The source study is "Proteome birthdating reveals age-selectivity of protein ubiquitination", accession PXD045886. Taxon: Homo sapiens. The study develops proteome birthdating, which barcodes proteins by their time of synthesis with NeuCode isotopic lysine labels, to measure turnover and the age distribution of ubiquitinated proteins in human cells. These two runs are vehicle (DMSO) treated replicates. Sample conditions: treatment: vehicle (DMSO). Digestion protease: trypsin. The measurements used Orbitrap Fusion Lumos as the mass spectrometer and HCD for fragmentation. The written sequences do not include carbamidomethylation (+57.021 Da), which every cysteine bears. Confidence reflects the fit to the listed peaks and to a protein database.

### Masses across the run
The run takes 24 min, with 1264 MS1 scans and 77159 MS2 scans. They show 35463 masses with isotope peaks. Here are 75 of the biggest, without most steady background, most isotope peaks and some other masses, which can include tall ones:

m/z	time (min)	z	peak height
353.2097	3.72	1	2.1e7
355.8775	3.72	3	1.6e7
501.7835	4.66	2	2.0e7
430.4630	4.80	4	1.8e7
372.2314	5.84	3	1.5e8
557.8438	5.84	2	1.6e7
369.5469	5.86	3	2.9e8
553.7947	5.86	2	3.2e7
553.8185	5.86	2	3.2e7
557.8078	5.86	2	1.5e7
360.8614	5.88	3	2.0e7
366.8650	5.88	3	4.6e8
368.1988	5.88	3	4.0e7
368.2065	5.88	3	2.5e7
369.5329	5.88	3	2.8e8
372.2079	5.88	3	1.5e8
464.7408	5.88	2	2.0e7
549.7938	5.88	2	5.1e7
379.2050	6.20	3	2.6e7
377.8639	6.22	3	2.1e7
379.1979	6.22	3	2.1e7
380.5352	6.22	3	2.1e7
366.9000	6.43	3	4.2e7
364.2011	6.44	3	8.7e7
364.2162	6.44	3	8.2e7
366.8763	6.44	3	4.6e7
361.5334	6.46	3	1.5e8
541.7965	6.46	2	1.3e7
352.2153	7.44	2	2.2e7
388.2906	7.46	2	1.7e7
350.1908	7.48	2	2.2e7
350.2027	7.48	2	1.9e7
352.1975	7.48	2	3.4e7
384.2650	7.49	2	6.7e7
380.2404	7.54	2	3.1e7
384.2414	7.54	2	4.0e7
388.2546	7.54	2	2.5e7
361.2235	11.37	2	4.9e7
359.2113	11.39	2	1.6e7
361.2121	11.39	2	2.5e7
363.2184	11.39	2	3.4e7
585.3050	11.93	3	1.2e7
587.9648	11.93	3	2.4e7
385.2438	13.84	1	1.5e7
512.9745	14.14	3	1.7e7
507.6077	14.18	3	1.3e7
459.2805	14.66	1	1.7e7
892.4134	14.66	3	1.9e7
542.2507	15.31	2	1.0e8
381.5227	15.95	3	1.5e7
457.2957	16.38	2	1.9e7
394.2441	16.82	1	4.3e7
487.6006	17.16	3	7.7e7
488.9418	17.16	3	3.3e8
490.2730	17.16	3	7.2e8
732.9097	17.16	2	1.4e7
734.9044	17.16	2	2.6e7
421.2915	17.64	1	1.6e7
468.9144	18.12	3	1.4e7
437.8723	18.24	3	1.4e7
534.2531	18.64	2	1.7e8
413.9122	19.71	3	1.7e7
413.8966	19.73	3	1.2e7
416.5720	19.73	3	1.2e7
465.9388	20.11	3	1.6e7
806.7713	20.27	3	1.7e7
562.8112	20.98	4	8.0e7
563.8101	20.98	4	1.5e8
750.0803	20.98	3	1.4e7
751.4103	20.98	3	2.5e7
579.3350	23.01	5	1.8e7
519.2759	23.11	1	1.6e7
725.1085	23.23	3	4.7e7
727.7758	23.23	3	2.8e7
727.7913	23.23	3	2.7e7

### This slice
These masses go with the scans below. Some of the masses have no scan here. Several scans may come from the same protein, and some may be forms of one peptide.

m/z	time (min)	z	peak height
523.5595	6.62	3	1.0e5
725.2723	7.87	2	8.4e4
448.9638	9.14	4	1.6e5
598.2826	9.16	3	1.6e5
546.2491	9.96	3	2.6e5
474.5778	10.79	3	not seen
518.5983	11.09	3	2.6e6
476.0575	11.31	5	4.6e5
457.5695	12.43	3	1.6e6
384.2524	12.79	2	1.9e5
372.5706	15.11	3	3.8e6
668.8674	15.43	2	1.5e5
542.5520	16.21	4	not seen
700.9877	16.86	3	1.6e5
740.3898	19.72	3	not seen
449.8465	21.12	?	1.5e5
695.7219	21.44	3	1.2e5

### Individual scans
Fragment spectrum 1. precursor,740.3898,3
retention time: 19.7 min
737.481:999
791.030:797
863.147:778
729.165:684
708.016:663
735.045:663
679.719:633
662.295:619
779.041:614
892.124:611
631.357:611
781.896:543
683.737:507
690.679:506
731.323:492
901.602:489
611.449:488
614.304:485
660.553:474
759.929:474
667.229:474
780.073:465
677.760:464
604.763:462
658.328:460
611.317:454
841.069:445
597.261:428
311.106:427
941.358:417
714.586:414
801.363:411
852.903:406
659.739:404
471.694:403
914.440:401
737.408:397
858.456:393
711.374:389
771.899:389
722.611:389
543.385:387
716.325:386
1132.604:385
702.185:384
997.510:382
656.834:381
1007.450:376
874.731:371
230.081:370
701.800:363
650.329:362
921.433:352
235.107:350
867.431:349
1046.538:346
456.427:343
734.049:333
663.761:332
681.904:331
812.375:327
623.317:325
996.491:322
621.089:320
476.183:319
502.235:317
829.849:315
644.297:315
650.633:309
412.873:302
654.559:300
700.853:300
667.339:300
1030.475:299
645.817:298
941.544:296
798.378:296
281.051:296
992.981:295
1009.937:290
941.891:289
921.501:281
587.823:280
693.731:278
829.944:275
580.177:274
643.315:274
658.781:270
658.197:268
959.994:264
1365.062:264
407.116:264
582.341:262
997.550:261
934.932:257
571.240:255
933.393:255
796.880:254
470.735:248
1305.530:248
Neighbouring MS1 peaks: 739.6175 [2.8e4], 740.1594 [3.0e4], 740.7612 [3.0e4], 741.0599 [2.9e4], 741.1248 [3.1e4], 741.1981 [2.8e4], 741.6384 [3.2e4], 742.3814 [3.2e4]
What each peak is: 644.30 = y6 | 759.93 = b14^2 | 798.38 = y8
Suggested sequence: TPGLQHPPTVVQR[Label:13C(6)15N(4)]PGM[Oxidation]PSGAR[Label:13C(6)15N(4)]
Estimated confidence: doubtful
Protein: Isoform 2 of SWI/SNF-related matrix-associated actin-dependent regulator of chromatin subfamily D member 3 (SMARCD3, Q6STE5-2), if the peptide is right

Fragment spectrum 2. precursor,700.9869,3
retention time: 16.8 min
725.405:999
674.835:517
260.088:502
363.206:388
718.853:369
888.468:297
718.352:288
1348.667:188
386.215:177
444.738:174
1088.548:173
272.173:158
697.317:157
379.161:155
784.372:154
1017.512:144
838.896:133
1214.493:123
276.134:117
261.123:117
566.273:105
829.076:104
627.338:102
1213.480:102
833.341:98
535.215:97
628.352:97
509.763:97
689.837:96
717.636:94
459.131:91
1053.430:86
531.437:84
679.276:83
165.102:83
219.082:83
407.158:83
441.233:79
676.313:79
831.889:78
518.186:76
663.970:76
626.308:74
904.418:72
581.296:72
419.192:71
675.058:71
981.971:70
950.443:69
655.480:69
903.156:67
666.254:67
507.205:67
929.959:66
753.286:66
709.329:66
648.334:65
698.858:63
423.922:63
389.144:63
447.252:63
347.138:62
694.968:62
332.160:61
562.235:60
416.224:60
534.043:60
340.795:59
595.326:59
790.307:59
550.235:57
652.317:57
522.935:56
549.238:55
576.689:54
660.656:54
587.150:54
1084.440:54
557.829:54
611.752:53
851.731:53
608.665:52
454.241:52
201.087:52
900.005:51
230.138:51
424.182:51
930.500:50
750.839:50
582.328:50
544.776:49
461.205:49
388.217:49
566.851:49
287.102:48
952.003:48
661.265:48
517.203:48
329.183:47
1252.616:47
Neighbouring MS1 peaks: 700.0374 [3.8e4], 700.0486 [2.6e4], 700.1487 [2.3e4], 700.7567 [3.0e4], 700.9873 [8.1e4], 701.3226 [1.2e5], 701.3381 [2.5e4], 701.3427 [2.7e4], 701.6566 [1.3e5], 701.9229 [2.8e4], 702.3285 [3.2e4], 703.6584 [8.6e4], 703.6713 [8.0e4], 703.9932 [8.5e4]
What each peak is: 201.09 = internal AE | 219.08 = internal MS | 260.09 = b3 | 261.12 = internal PY | 272.17 = y2 | 276.13 = internal FQ | 332.16 = internal PYA | 347.14 = internal QMS | 363.21 = y5^2 | 379.16 = a4 | 386.22 = y3 | 389.14 = b4-H2O | 407.16 = b4 | 419.19 = internal SPYA | 444.74 = y6^2 | 454.24 = internal PK[GG]N | 461.21 = internal PYAE | 517.20 = b5-H2O | 518.19 = b5-NH3 | 535.22 = b5 | 544.78 = y8^2 | 626.31 = y9^2 | 628.35 = y4 | 666.25 = b6 | 674.84 = y10^2 | 718.35 = y11^2 | 718.85 = y11^2 iso1 | 725.41 = y5 | 753.29 = b7 | 838.90 = y13-H2O^2 | 888.47 = y6 | 1017.51 = y7 | 1084.44 = b10 | 1088.55 = y8 | 1213.48 = b11 | 1214.49 = b11 iso1 | 1348.67 = y10
Suggested sequence: SGDFQMSPYAEYPK[GG]NPR
Estimated confidence: confident
Protein: Protein HEG homolog 1 (HEG1, Q9ULI3)

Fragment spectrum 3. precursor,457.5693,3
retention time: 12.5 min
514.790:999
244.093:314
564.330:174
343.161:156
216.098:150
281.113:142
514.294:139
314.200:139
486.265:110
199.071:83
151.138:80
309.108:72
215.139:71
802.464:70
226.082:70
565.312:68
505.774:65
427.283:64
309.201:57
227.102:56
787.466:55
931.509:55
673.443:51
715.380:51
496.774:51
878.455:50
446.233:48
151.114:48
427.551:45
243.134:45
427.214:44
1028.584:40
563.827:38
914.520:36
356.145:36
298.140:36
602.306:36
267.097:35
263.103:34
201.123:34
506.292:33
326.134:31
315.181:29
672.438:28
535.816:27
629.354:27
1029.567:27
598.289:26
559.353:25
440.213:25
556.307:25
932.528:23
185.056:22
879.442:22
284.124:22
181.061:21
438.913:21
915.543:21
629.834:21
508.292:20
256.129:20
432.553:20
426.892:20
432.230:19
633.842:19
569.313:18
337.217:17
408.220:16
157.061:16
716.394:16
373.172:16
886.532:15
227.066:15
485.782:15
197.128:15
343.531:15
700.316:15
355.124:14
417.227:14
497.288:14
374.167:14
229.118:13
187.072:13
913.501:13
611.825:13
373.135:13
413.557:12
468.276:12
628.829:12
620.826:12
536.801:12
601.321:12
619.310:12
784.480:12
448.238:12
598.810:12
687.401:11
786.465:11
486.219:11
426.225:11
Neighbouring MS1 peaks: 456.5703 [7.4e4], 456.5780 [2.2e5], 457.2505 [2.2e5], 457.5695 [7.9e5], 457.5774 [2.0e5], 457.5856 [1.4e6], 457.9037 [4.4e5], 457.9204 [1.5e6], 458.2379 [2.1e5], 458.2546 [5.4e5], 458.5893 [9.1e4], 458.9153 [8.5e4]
What each peak is: none made
Suggested sequence: no peptide assigned

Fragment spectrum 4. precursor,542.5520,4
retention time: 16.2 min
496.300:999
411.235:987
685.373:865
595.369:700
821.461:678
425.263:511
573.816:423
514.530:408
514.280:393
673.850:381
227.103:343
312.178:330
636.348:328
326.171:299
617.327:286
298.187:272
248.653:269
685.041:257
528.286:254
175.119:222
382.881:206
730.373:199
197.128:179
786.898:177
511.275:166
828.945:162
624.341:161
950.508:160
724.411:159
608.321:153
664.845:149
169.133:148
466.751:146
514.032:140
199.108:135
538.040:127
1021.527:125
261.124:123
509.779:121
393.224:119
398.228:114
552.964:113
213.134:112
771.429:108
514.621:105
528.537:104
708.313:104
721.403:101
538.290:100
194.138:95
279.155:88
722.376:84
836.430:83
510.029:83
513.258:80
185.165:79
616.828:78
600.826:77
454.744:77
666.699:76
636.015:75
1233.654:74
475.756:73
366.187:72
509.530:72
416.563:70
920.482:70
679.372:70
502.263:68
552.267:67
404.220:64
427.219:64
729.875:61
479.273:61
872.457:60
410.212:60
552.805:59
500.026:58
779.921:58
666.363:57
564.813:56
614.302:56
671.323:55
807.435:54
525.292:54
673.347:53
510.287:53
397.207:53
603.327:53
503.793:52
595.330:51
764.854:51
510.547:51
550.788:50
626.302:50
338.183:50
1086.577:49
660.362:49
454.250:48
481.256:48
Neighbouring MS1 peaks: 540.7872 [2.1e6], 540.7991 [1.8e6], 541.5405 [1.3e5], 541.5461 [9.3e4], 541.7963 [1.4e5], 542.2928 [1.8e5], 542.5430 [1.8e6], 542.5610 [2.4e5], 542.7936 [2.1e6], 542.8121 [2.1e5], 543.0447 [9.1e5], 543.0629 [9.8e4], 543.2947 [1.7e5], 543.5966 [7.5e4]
What each peak is: none made
Suggested sequence: unassigned

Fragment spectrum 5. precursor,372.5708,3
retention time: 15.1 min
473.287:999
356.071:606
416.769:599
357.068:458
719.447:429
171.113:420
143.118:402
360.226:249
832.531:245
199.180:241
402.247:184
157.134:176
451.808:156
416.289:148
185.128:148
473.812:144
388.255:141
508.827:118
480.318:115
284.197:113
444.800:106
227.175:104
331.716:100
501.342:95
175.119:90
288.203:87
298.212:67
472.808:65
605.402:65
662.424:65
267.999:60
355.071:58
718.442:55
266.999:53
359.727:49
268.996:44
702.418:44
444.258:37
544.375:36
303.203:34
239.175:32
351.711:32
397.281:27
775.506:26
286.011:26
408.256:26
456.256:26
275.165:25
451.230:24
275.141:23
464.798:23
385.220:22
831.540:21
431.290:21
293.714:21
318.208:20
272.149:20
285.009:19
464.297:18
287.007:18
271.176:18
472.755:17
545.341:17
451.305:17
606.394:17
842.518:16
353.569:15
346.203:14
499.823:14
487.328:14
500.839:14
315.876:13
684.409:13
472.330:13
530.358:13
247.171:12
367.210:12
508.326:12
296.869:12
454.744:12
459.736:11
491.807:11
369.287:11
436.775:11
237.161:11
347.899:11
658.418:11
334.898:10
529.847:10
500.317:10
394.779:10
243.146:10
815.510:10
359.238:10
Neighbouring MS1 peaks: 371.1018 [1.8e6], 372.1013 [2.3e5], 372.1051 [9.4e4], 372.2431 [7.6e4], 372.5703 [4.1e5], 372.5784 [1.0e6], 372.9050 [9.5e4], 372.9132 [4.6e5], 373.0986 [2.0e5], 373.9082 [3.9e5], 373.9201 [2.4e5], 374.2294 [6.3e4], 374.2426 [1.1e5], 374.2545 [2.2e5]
What each peak is: 157.13 = a2 | 185.13 = b2 | 284.20 = b3 | 293.71 = b6-H2O^2 | 351.71 = b7-NH3^2 | 360.23 = b7^2 | 397.28 = b4 | 408.26 = b8-NH3^2 | 416.77 = b8^2 | 702.42 = b7-NH3 | 719.45 = b7 | 815.51 = b8-NH3 | 832.53 = b8
Suggested sequence: LAVLK[Label:13C(6)15N(2)]ADLEK[Label:13C(6)15N(2)]
Estimated confidence: doubtful
Protein: Dystrophin (DMD, P11532), if the peptide is right

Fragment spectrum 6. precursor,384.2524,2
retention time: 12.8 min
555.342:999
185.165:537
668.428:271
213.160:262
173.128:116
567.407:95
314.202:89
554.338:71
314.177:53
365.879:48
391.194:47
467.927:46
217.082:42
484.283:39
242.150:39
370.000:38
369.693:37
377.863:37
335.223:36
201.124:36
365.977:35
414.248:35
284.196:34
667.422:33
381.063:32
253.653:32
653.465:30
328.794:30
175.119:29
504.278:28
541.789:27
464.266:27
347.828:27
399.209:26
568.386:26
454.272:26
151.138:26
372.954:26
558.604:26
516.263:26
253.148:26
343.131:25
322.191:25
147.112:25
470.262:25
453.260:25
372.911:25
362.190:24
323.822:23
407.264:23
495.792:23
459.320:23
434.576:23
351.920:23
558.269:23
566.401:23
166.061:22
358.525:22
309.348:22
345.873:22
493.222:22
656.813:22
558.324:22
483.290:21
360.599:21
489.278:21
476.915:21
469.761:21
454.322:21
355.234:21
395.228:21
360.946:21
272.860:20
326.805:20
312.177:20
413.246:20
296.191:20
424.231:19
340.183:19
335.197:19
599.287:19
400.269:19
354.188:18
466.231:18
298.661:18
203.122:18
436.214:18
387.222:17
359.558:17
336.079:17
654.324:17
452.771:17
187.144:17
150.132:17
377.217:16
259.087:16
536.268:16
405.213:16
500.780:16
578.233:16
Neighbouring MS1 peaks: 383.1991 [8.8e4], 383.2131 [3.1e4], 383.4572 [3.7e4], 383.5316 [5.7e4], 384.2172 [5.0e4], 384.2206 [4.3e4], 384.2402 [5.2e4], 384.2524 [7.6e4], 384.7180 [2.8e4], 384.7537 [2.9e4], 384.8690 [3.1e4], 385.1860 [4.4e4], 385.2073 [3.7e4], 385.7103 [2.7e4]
What each peak is: 151.14 = y1 | 185.17 = a2 | 213.16 = b2 | 242.15 = internal AAV | 284.20 = b3 | 296.19 = y2-H2O | 314.20 = y2 | 355.23 = b4 | 405.21 = internal AAVY | 555.34 = y5 | 668.43 = y6
Suggested sequence: VLAAVYK[Label:2H(4)]
Estimated confidence: confident
Protein: Fructose-bisphosphate aldolase A (ALDOA, P04075) (or a close relative)

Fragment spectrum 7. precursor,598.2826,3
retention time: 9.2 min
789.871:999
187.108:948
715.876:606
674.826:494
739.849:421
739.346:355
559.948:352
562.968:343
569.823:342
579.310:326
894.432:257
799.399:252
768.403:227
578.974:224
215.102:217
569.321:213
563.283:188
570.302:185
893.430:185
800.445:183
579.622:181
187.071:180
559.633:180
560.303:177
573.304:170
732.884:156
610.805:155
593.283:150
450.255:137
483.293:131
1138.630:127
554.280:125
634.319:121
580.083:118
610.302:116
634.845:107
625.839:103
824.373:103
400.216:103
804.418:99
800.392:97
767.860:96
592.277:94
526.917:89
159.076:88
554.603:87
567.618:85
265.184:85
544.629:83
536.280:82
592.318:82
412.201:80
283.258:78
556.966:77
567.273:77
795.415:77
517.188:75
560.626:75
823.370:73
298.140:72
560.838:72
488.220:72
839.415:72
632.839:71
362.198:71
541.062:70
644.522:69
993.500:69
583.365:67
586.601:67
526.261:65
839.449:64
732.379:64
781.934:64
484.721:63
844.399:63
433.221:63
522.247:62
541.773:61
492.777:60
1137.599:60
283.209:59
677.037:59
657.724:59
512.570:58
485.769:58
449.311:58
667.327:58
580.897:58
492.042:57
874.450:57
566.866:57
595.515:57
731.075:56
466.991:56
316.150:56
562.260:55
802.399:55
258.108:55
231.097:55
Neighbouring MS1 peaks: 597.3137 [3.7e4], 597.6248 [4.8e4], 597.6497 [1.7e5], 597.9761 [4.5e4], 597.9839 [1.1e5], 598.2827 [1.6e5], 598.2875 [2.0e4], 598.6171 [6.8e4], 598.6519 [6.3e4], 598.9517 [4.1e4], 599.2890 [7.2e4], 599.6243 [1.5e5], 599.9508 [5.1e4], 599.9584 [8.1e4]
What each peak is: 187.11 = a2 | 215.10 = b2 | 298.14 = b3-H2O | 316.15 = b3 | 526.92 = y12^3 | 592.28 = p-H2O^3 | 610.30 = y9^2 | 610.81 = y9^2 iso1 | 674.83 = y10^2 | 739.35 = y11^2 | 739.85 = y11^2 iso1 | 789.87 = y12^2
Suggested sequence: DVTEESVTEDDK[GG]RR
Estimated confidence: fairly confident
Protein: Overexpressed in colon carcinoma 1 protein (OCC1, Q8TAD7)

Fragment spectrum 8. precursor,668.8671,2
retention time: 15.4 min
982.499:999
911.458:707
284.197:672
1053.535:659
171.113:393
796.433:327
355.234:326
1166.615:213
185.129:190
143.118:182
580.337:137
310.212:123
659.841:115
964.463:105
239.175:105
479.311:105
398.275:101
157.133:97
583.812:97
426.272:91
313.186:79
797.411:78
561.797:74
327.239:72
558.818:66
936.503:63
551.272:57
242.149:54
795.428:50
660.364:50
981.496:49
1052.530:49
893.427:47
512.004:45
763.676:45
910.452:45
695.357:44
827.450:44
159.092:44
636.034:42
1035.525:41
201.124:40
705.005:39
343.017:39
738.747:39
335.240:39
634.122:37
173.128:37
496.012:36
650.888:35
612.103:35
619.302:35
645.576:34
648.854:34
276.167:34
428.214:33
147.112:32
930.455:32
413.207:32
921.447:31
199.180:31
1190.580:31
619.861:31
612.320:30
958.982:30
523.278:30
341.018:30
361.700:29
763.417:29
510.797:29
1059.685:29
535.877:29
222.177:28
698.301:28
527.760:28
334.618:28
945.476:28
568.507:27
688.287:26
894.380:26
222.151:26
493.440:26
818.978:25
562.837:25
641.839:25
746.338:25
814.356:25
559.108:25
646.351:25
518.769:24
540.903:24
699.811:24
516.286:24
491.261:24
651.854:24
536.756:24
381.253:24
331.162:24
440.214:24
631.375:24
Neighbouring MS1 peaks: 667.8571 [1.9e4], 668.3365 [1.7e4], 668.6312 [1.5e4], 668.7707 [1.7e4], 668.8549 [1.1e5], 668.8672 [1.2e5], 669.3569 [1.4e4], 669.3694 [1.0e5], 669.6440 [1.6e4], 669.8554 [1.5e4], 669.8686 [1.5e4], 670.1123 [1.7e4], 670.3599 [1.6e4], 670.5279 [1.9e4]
What each peak is: 143.12 = a2 | 157.13 = internal LA-CO | 171.11 = b2 | 173.13 = internal SI-CO | 185.13 = internal LA | 201.12 = internal SI | 222.18 = y2 | 284.20 = b3 | 327.24 = a4 | 355.23 = b4 | 398.28 = a5 | 426.27 = b5 | 479.31 = y5 | 583.81 = y12^2 | 796.43 = y8 | 911.46 = y9 | 982.50 = y10 | 1035.53 = y11-H2O | 1053.54 = y11 | 1166.62 = y12
Suggested sequence: GILAADESTGSIAK[Label:2H(4)]
Estimated confidence: confident
Protein: Fructose-bisphosphate aldolase A (ALDOA, P04075)

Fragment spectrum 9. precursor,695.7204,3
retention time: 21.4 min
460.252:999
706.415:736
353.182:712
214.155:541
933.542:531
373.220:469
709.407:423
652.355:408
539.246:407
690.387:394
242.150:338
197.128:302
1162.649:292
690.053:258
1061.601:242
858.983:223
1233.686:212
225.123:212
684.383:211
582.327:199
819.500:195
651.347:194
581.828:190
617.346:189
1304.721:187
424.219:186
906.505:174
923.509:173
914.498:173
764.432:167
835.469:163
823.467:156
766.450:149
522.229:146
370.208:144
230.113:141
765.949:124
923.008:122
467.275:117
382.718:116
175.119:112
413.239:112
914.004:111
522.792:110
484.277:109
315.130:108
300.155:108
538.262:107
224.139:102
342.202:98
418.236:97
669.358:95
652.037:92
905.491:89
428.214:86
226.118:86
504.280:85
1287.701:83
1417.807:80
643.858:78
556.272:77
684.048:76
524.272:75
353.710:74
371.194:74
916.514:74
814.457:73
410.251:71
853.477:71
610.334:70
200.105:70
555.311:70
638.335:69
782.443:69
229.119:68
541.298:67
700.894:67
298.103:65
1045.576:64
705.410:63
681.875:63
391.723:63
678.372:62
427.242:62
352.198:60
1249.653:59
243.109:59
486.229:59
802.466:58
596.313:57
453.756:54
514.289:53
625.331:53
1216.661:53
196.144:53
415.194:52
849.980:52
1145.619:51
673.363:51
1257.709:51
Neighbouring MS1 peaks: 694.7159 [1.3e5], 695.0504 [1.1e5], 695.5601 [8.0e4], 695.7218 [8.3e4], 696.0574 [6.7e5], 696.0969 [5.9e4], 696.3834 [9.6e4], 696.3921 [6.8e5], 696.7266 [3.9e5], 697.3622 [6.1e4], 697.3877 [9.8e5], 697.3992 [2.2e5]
What each peak is: none made
Suggested sequence: no reliable match

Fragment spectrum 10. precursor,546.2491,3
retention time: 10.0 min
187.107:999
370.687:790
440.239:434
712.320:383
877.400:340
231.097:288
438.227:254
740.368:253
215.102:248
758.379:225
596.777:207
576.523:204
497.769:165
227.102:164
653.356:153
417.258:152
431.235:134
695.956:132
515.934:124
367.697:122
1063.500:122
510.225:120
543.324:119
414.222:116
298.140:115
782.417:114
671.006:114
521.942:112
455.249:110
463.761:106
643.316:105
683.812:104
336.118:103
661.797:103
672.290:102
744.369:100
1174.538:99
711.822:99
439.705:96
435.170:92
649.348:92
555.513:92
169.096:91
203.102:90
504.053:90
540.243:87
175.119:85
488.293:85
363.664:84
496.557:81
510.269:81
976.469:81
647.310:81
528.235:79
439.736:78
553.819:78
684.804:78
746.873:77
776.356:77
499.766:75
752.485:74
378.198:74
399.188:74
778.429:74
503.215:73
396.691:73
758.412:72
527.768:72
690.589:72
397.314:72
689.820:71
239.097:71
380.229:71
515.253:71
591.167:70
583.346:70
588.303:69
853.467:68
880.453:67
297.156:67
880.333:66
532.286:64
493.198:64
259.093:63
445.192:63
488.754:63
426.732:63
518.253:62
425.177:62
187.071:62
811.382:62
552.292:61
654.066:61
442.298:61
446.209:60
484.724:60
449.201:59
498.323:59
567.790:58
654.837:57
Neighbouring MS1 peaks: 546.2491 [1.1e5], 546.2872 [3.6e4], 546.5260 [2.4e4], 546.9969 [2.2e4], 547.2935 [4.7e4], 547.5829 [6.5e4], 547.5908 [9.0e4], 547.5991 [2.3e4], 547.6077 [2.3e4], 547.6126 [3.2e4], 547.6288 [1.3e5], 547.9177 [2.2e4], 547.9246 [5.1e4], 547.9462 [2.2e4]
Against scan 7, this peptide measures about 156.10 Da lighter. Shared peaks include that scan's b2. Shifted by that mass, divided by the ion's charge: that scan's y10^2 to 596.78 (y9^2 here), y12^2 to 711.82 (y11^2 here).
What each peak is: 175.12 = y1 | 187.11 = a2 | 215.10 = b2 | 298.14 = b3-H2O | 417.26 = y2 | 445.19 = b4 | 515.25 = y3-NH3 | 532.29 = y3 | 540.24 = p-H2O^3 | 596.78 = y9^2 | 647.31 = y4 | 711.82 = y11^2 | 776.36 = y5 | 877.40 = y6 | 976.47 = y7 | 1063.50 = y8 | 1174.54 = y9-H2O
Suggested sequence: DVTEESVTEDDK[GG]R
Estimated confidence: confident
Protein: Overexpressed in colon carcinoma 1 protein (OCC1, Q8TAD7)

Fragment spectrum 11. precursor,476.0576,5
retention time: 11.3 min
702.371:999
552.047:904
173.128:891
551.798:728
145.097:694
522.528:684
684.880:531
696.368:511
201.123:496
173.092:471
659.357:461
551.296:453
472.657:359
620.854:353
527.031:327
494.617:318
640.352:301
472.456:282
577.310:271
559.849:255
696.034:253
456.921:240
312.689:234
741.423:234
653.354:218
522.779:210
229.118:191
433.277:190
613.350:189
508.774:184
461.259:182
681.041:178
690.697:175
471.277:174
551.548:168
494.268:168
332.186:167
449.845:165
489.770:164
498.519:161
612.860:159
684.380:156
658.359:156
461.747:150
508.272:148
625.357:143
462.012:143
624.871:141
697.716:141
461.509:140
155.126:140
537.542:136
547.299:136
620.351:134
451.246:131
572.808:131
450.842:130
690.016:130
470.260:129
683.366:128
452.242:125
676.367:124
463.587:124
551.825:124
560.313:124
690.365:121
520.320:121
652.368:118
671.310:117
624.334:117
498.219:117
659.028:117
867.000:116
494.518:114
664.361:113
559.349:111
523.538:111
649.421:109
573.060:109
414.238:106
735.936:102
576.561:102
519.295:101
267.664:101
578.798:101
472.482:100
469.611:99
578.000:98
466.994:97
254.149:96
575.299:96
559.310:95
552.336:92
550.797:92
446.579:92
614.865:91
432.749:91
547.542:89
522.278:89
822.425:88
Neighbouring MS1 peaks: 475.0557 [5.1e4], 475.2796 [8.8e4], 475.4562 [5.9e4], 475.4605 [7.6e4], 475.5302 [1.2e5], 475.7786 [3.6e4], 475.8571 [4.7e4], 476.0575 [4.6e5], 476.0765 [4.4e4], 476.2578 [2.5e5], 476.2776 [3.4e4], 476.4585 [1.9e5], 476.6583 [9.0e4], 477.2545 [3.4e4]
What each peak is: none made
Suggested sequence: unidentified

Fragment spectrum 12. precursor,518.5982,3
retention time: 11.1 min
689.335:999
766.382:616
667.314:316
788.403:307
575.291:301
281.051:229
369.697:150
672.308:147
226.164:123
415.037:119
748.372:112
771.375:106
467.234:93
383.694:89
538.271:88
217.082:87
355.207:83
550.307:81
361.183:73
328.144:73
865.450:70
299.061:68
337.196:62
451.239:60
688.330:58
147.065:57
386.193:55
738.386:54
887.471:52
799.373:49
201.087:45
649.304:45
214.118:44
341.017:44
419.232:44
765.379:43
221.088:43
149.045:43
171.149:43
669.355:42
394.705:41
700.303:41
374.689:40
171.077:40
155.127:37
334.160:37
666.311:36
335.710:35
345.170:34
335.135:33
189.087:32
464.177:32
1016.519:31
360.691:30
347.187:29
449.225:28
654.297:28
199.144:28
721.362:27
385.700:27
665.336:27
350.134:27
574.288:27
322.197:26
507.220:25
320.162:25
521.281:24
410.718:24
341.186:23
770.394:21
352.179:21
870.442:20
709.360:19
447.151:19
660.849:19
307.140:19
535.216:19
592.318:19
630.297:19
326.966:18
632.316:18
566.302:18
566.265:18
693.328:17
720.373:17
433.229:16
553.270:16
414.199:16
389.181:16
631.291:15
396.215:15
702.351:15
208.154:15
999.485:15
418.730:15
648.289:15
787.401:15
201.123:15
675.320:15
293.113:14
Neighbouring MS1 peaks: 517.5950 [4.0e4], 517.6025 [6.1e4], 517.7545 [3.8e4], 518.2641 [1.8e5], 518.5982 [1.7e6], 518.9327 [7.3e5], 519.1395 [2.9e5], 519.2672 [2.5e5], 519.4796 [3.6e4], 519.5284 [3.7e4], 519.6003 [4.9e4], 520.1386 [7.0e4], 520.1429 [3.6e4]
What each peak is: none made
Suggested sequence: unidentified

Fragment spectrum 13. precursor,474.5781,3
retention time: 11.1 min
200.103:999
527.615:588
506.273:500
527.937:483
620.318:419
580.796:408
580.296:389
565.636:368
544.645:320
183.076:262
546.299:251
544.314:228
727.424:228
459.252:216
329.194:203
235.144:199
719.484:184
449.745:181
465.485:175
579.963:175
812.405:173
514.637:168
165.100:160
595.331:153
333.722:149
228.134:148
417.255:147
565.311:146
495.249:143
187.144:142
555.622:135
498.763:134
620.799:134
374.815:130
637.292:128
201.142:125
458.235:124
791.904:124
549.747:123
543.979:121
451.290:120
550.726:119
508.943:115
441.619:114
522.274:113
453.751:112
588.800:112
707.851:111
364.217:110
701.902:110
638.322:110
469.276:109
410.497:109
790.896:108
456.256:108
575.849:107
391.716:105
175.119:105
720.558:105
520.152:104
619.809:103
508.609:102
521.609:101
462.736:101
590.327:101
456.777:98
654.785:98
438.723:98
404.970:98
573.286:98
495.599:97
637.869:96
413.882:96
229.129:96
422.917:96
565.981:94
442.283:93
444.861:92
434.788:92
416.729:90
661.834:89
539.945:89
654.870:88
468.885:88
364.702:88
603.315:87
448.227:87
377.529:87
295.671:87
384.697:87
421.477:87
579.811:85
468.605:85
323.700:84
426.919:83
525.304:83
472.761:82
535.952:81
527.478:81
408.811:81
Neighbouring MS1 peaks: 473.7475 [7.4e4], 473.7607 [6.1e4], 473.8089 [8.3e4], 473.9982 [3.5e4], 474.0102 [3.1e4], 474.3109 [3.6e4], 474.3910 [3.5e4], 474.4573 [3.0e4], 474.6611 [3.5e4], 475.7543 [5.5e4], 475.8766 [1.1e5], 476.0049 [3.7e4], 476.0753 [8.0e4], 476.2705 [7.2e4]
What each peak is: 175.12 = y1 | 235.14 = a2 | 391.72 = y5^2 | 417.26 = y2 | 438.72 = b7^2 | 498.76 = y7^2 | 546.30 = y3 | 580.30 = y8^2 | 580.80 = y8^2 iso1 | 661.83 = y9^2
Suggested sequence: VYYVDHVEK[GG]R
Estimated confidence: fairly confident
Protein: E3 ubiquitin-protein ligase Itchy homolog (ITCH, Q96J02)

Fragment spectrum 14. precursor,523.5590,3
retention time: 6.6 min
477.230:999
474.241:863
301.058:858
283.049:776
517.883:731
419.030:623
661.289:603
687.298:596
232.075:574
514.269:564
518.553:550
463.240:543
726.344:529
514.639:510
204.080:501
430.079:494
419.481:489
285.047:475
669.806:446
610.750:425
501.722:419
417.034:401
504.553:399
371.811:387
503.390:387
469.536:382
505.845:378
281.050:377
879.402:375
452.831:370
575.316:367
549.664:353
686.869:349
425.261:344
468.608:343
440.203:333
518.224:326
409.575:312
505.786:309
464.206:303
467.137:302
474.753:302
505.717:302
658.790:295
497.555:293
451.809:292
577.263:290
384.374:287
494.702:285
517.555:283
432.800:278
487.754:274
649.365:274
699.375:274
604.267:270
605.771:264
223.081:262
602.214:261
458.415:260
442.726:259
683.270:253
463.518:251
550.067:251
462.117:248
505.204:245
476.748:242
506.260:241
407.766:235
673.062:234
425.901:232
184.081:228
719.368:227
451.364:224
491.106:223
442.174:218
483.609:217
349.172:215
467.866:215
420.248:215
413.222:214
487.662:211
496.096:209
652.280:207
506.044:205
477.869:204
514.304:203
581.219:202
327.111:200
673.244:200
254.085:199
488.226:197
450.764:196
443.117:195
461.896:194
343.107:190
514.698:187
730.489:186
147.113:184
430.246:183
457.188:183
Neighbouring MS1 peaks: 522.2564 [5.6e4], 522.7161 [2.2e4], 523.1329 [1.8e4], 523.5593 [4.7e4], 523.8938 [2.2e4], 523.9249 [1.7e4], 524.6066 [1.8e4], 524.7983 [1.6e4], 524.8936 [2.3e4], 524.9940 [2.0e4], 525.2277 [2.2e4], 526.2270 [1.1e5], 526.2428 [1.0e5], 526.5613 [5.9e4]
What each peak is: 147.11 = y1 | 204.08 = a2 | 232.08 = b2 | 343.11 = b3-NH3 | 349.17 = y3 | 440.20 = y7^2 | 477.23 = y5 | 488.23 = y8-NH3^2 | 517.56 = p-H2O^3 | 517.88 = p-NH3^3 | 610.75 = b10^2 | 673.24 = b6-NH3 | 719.37 = y6 | 879.40 = y7
Suggested sequence: CAQGCICK[GG]GASDK
Estimated confidence: confident
Protein: Metallothionein-2 (MT2A, P02795)

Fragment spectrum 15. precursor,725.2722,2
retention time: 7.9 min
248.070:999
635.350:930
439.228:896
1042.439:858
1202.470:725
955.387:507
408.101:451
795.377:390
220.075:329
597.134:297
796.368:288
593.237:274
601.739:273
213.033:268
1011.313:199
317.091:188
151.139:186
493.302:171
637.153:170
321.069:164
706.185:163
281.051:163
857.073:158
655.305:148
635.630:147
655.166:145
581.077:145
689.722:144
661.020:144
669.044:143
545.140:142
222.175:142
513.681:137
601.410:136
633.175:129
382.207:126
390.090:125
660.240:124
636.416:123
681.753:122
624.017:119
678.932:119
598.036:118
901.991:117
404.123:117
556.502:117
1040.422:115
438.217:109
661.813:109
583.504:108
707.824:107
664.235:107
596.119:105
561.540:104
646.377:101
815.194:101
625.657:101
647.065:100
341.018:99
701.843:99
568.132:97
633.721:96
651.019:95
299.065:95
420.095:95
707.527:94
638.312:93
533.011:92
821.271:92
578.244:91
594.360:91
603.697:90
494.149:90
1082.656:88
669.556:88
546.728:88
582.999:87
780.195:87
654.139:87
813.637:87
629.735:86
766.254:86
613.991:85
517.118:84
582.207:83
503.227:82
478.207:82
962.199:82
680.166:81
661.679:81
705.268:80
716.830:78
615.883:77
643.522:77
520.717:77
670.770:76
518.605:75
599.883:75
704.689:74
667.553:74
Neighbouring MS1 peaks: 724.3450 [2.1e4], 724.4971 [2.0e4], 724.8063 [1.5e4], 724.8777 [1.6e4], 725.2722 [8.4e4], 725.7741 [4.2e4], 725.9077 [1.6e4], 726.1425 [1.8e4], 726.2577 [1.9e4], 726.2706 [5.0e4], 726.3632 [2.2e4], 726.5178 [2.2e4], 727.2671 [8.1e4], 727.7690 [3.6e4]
What each peak is: 151.14 = y1 | 220.08 = a2 | 222.18 = y2 | 248.07 = b2 | 321.07 = internal CC | 382.21 = y3 | 390.09 = b3-H2O | 408.10 = b3 | 439.23 = y4 | 478.21 = y8^2 | 568.13 = internal CCSC | 601.74 = y10^2 | 635.35 = y6 | 637.15 = b5-H2O | 655.17 = b5 | 681.75 = y11^2 | 795.38 = y7 | 815.19 = b6 | 1011.31 = b8 | 1042.44 = y9 | 1202.47 = y10
Suggested sequence: SCCSCCPVGCAK[Label:2H(4)]
Estimated confidence: confident
Protein: Metallothionein-2 (MT2A, P02795) (or a close relative)

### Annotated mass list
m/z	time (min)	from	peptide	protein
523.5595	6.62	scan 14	CAQGCICK[GG]GASDK	MT2A
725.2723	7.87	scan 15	SCCSCCPVGCAK[Label:2H(4)]	MT2A (or a close relative)
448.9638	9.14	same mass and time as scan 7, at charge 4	DVTEESVTEDDK[GG]RR	OCC1
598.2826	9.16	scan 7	DVTEESVTEDDK[GG]RR	OCC1
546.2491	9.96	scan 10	DVTEESVTEDDK[GG]R	OCC1
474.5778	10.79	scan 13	VYYVDHVEK[GG]R	ITCH
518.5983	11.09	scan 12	not assigned	-
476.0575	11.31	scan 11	not assigned	-
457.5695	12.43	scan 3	not assigned	-
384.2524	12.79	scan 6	VLAAVYK[Label:2H(4)]	ALDOA (or a close relative)
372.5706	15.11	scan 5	LAVLK[Label:13C(6)15N(2)]ADLEK[Label:13C(6)15N(2)] (only a guess)	DMD, if the peptide is right
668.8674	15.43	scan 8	GILAADESTGSIAK[Label:2H(4)]	ALDOA
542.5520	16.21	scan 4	not assigned	-
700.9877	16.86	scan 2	SGDFQMSPYAEYPK[GG]NPR	HEG1
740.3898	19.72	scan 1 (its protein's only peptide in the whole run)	TPGLQHPPTVVQR[Label:13C(6)15N(4)]PGM[Oxidation]PSGAR[Label:13C(6)15N(4)] (only a guess)	SMARCD3, if the peptide is right (rests on one peptide)
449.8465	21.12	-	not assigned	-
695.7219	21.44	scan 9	not assigned	-

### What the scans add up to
- Scans 6 and 8: 2 peptides of Fructose-bisphosphate aldolase A (ALDOA, P04075). These scans cover residues 29-42 and 209-215 of its 364 residues. 1 of the peptides could also come from a close relative.
- Scans 7 and 10: 2 peptides of Overexpressed in colon carcinoma 1 protein (OCC1, Q8TAD7). These scans cover residues 23-36 of its 63 residues.
- Scans 14 and 15: 2 peptides of Metallothionein-2 (MT2A, P02795). These scans cover residues 32-56 of its 61 residues. 1 of the peptides could also come from a close relative.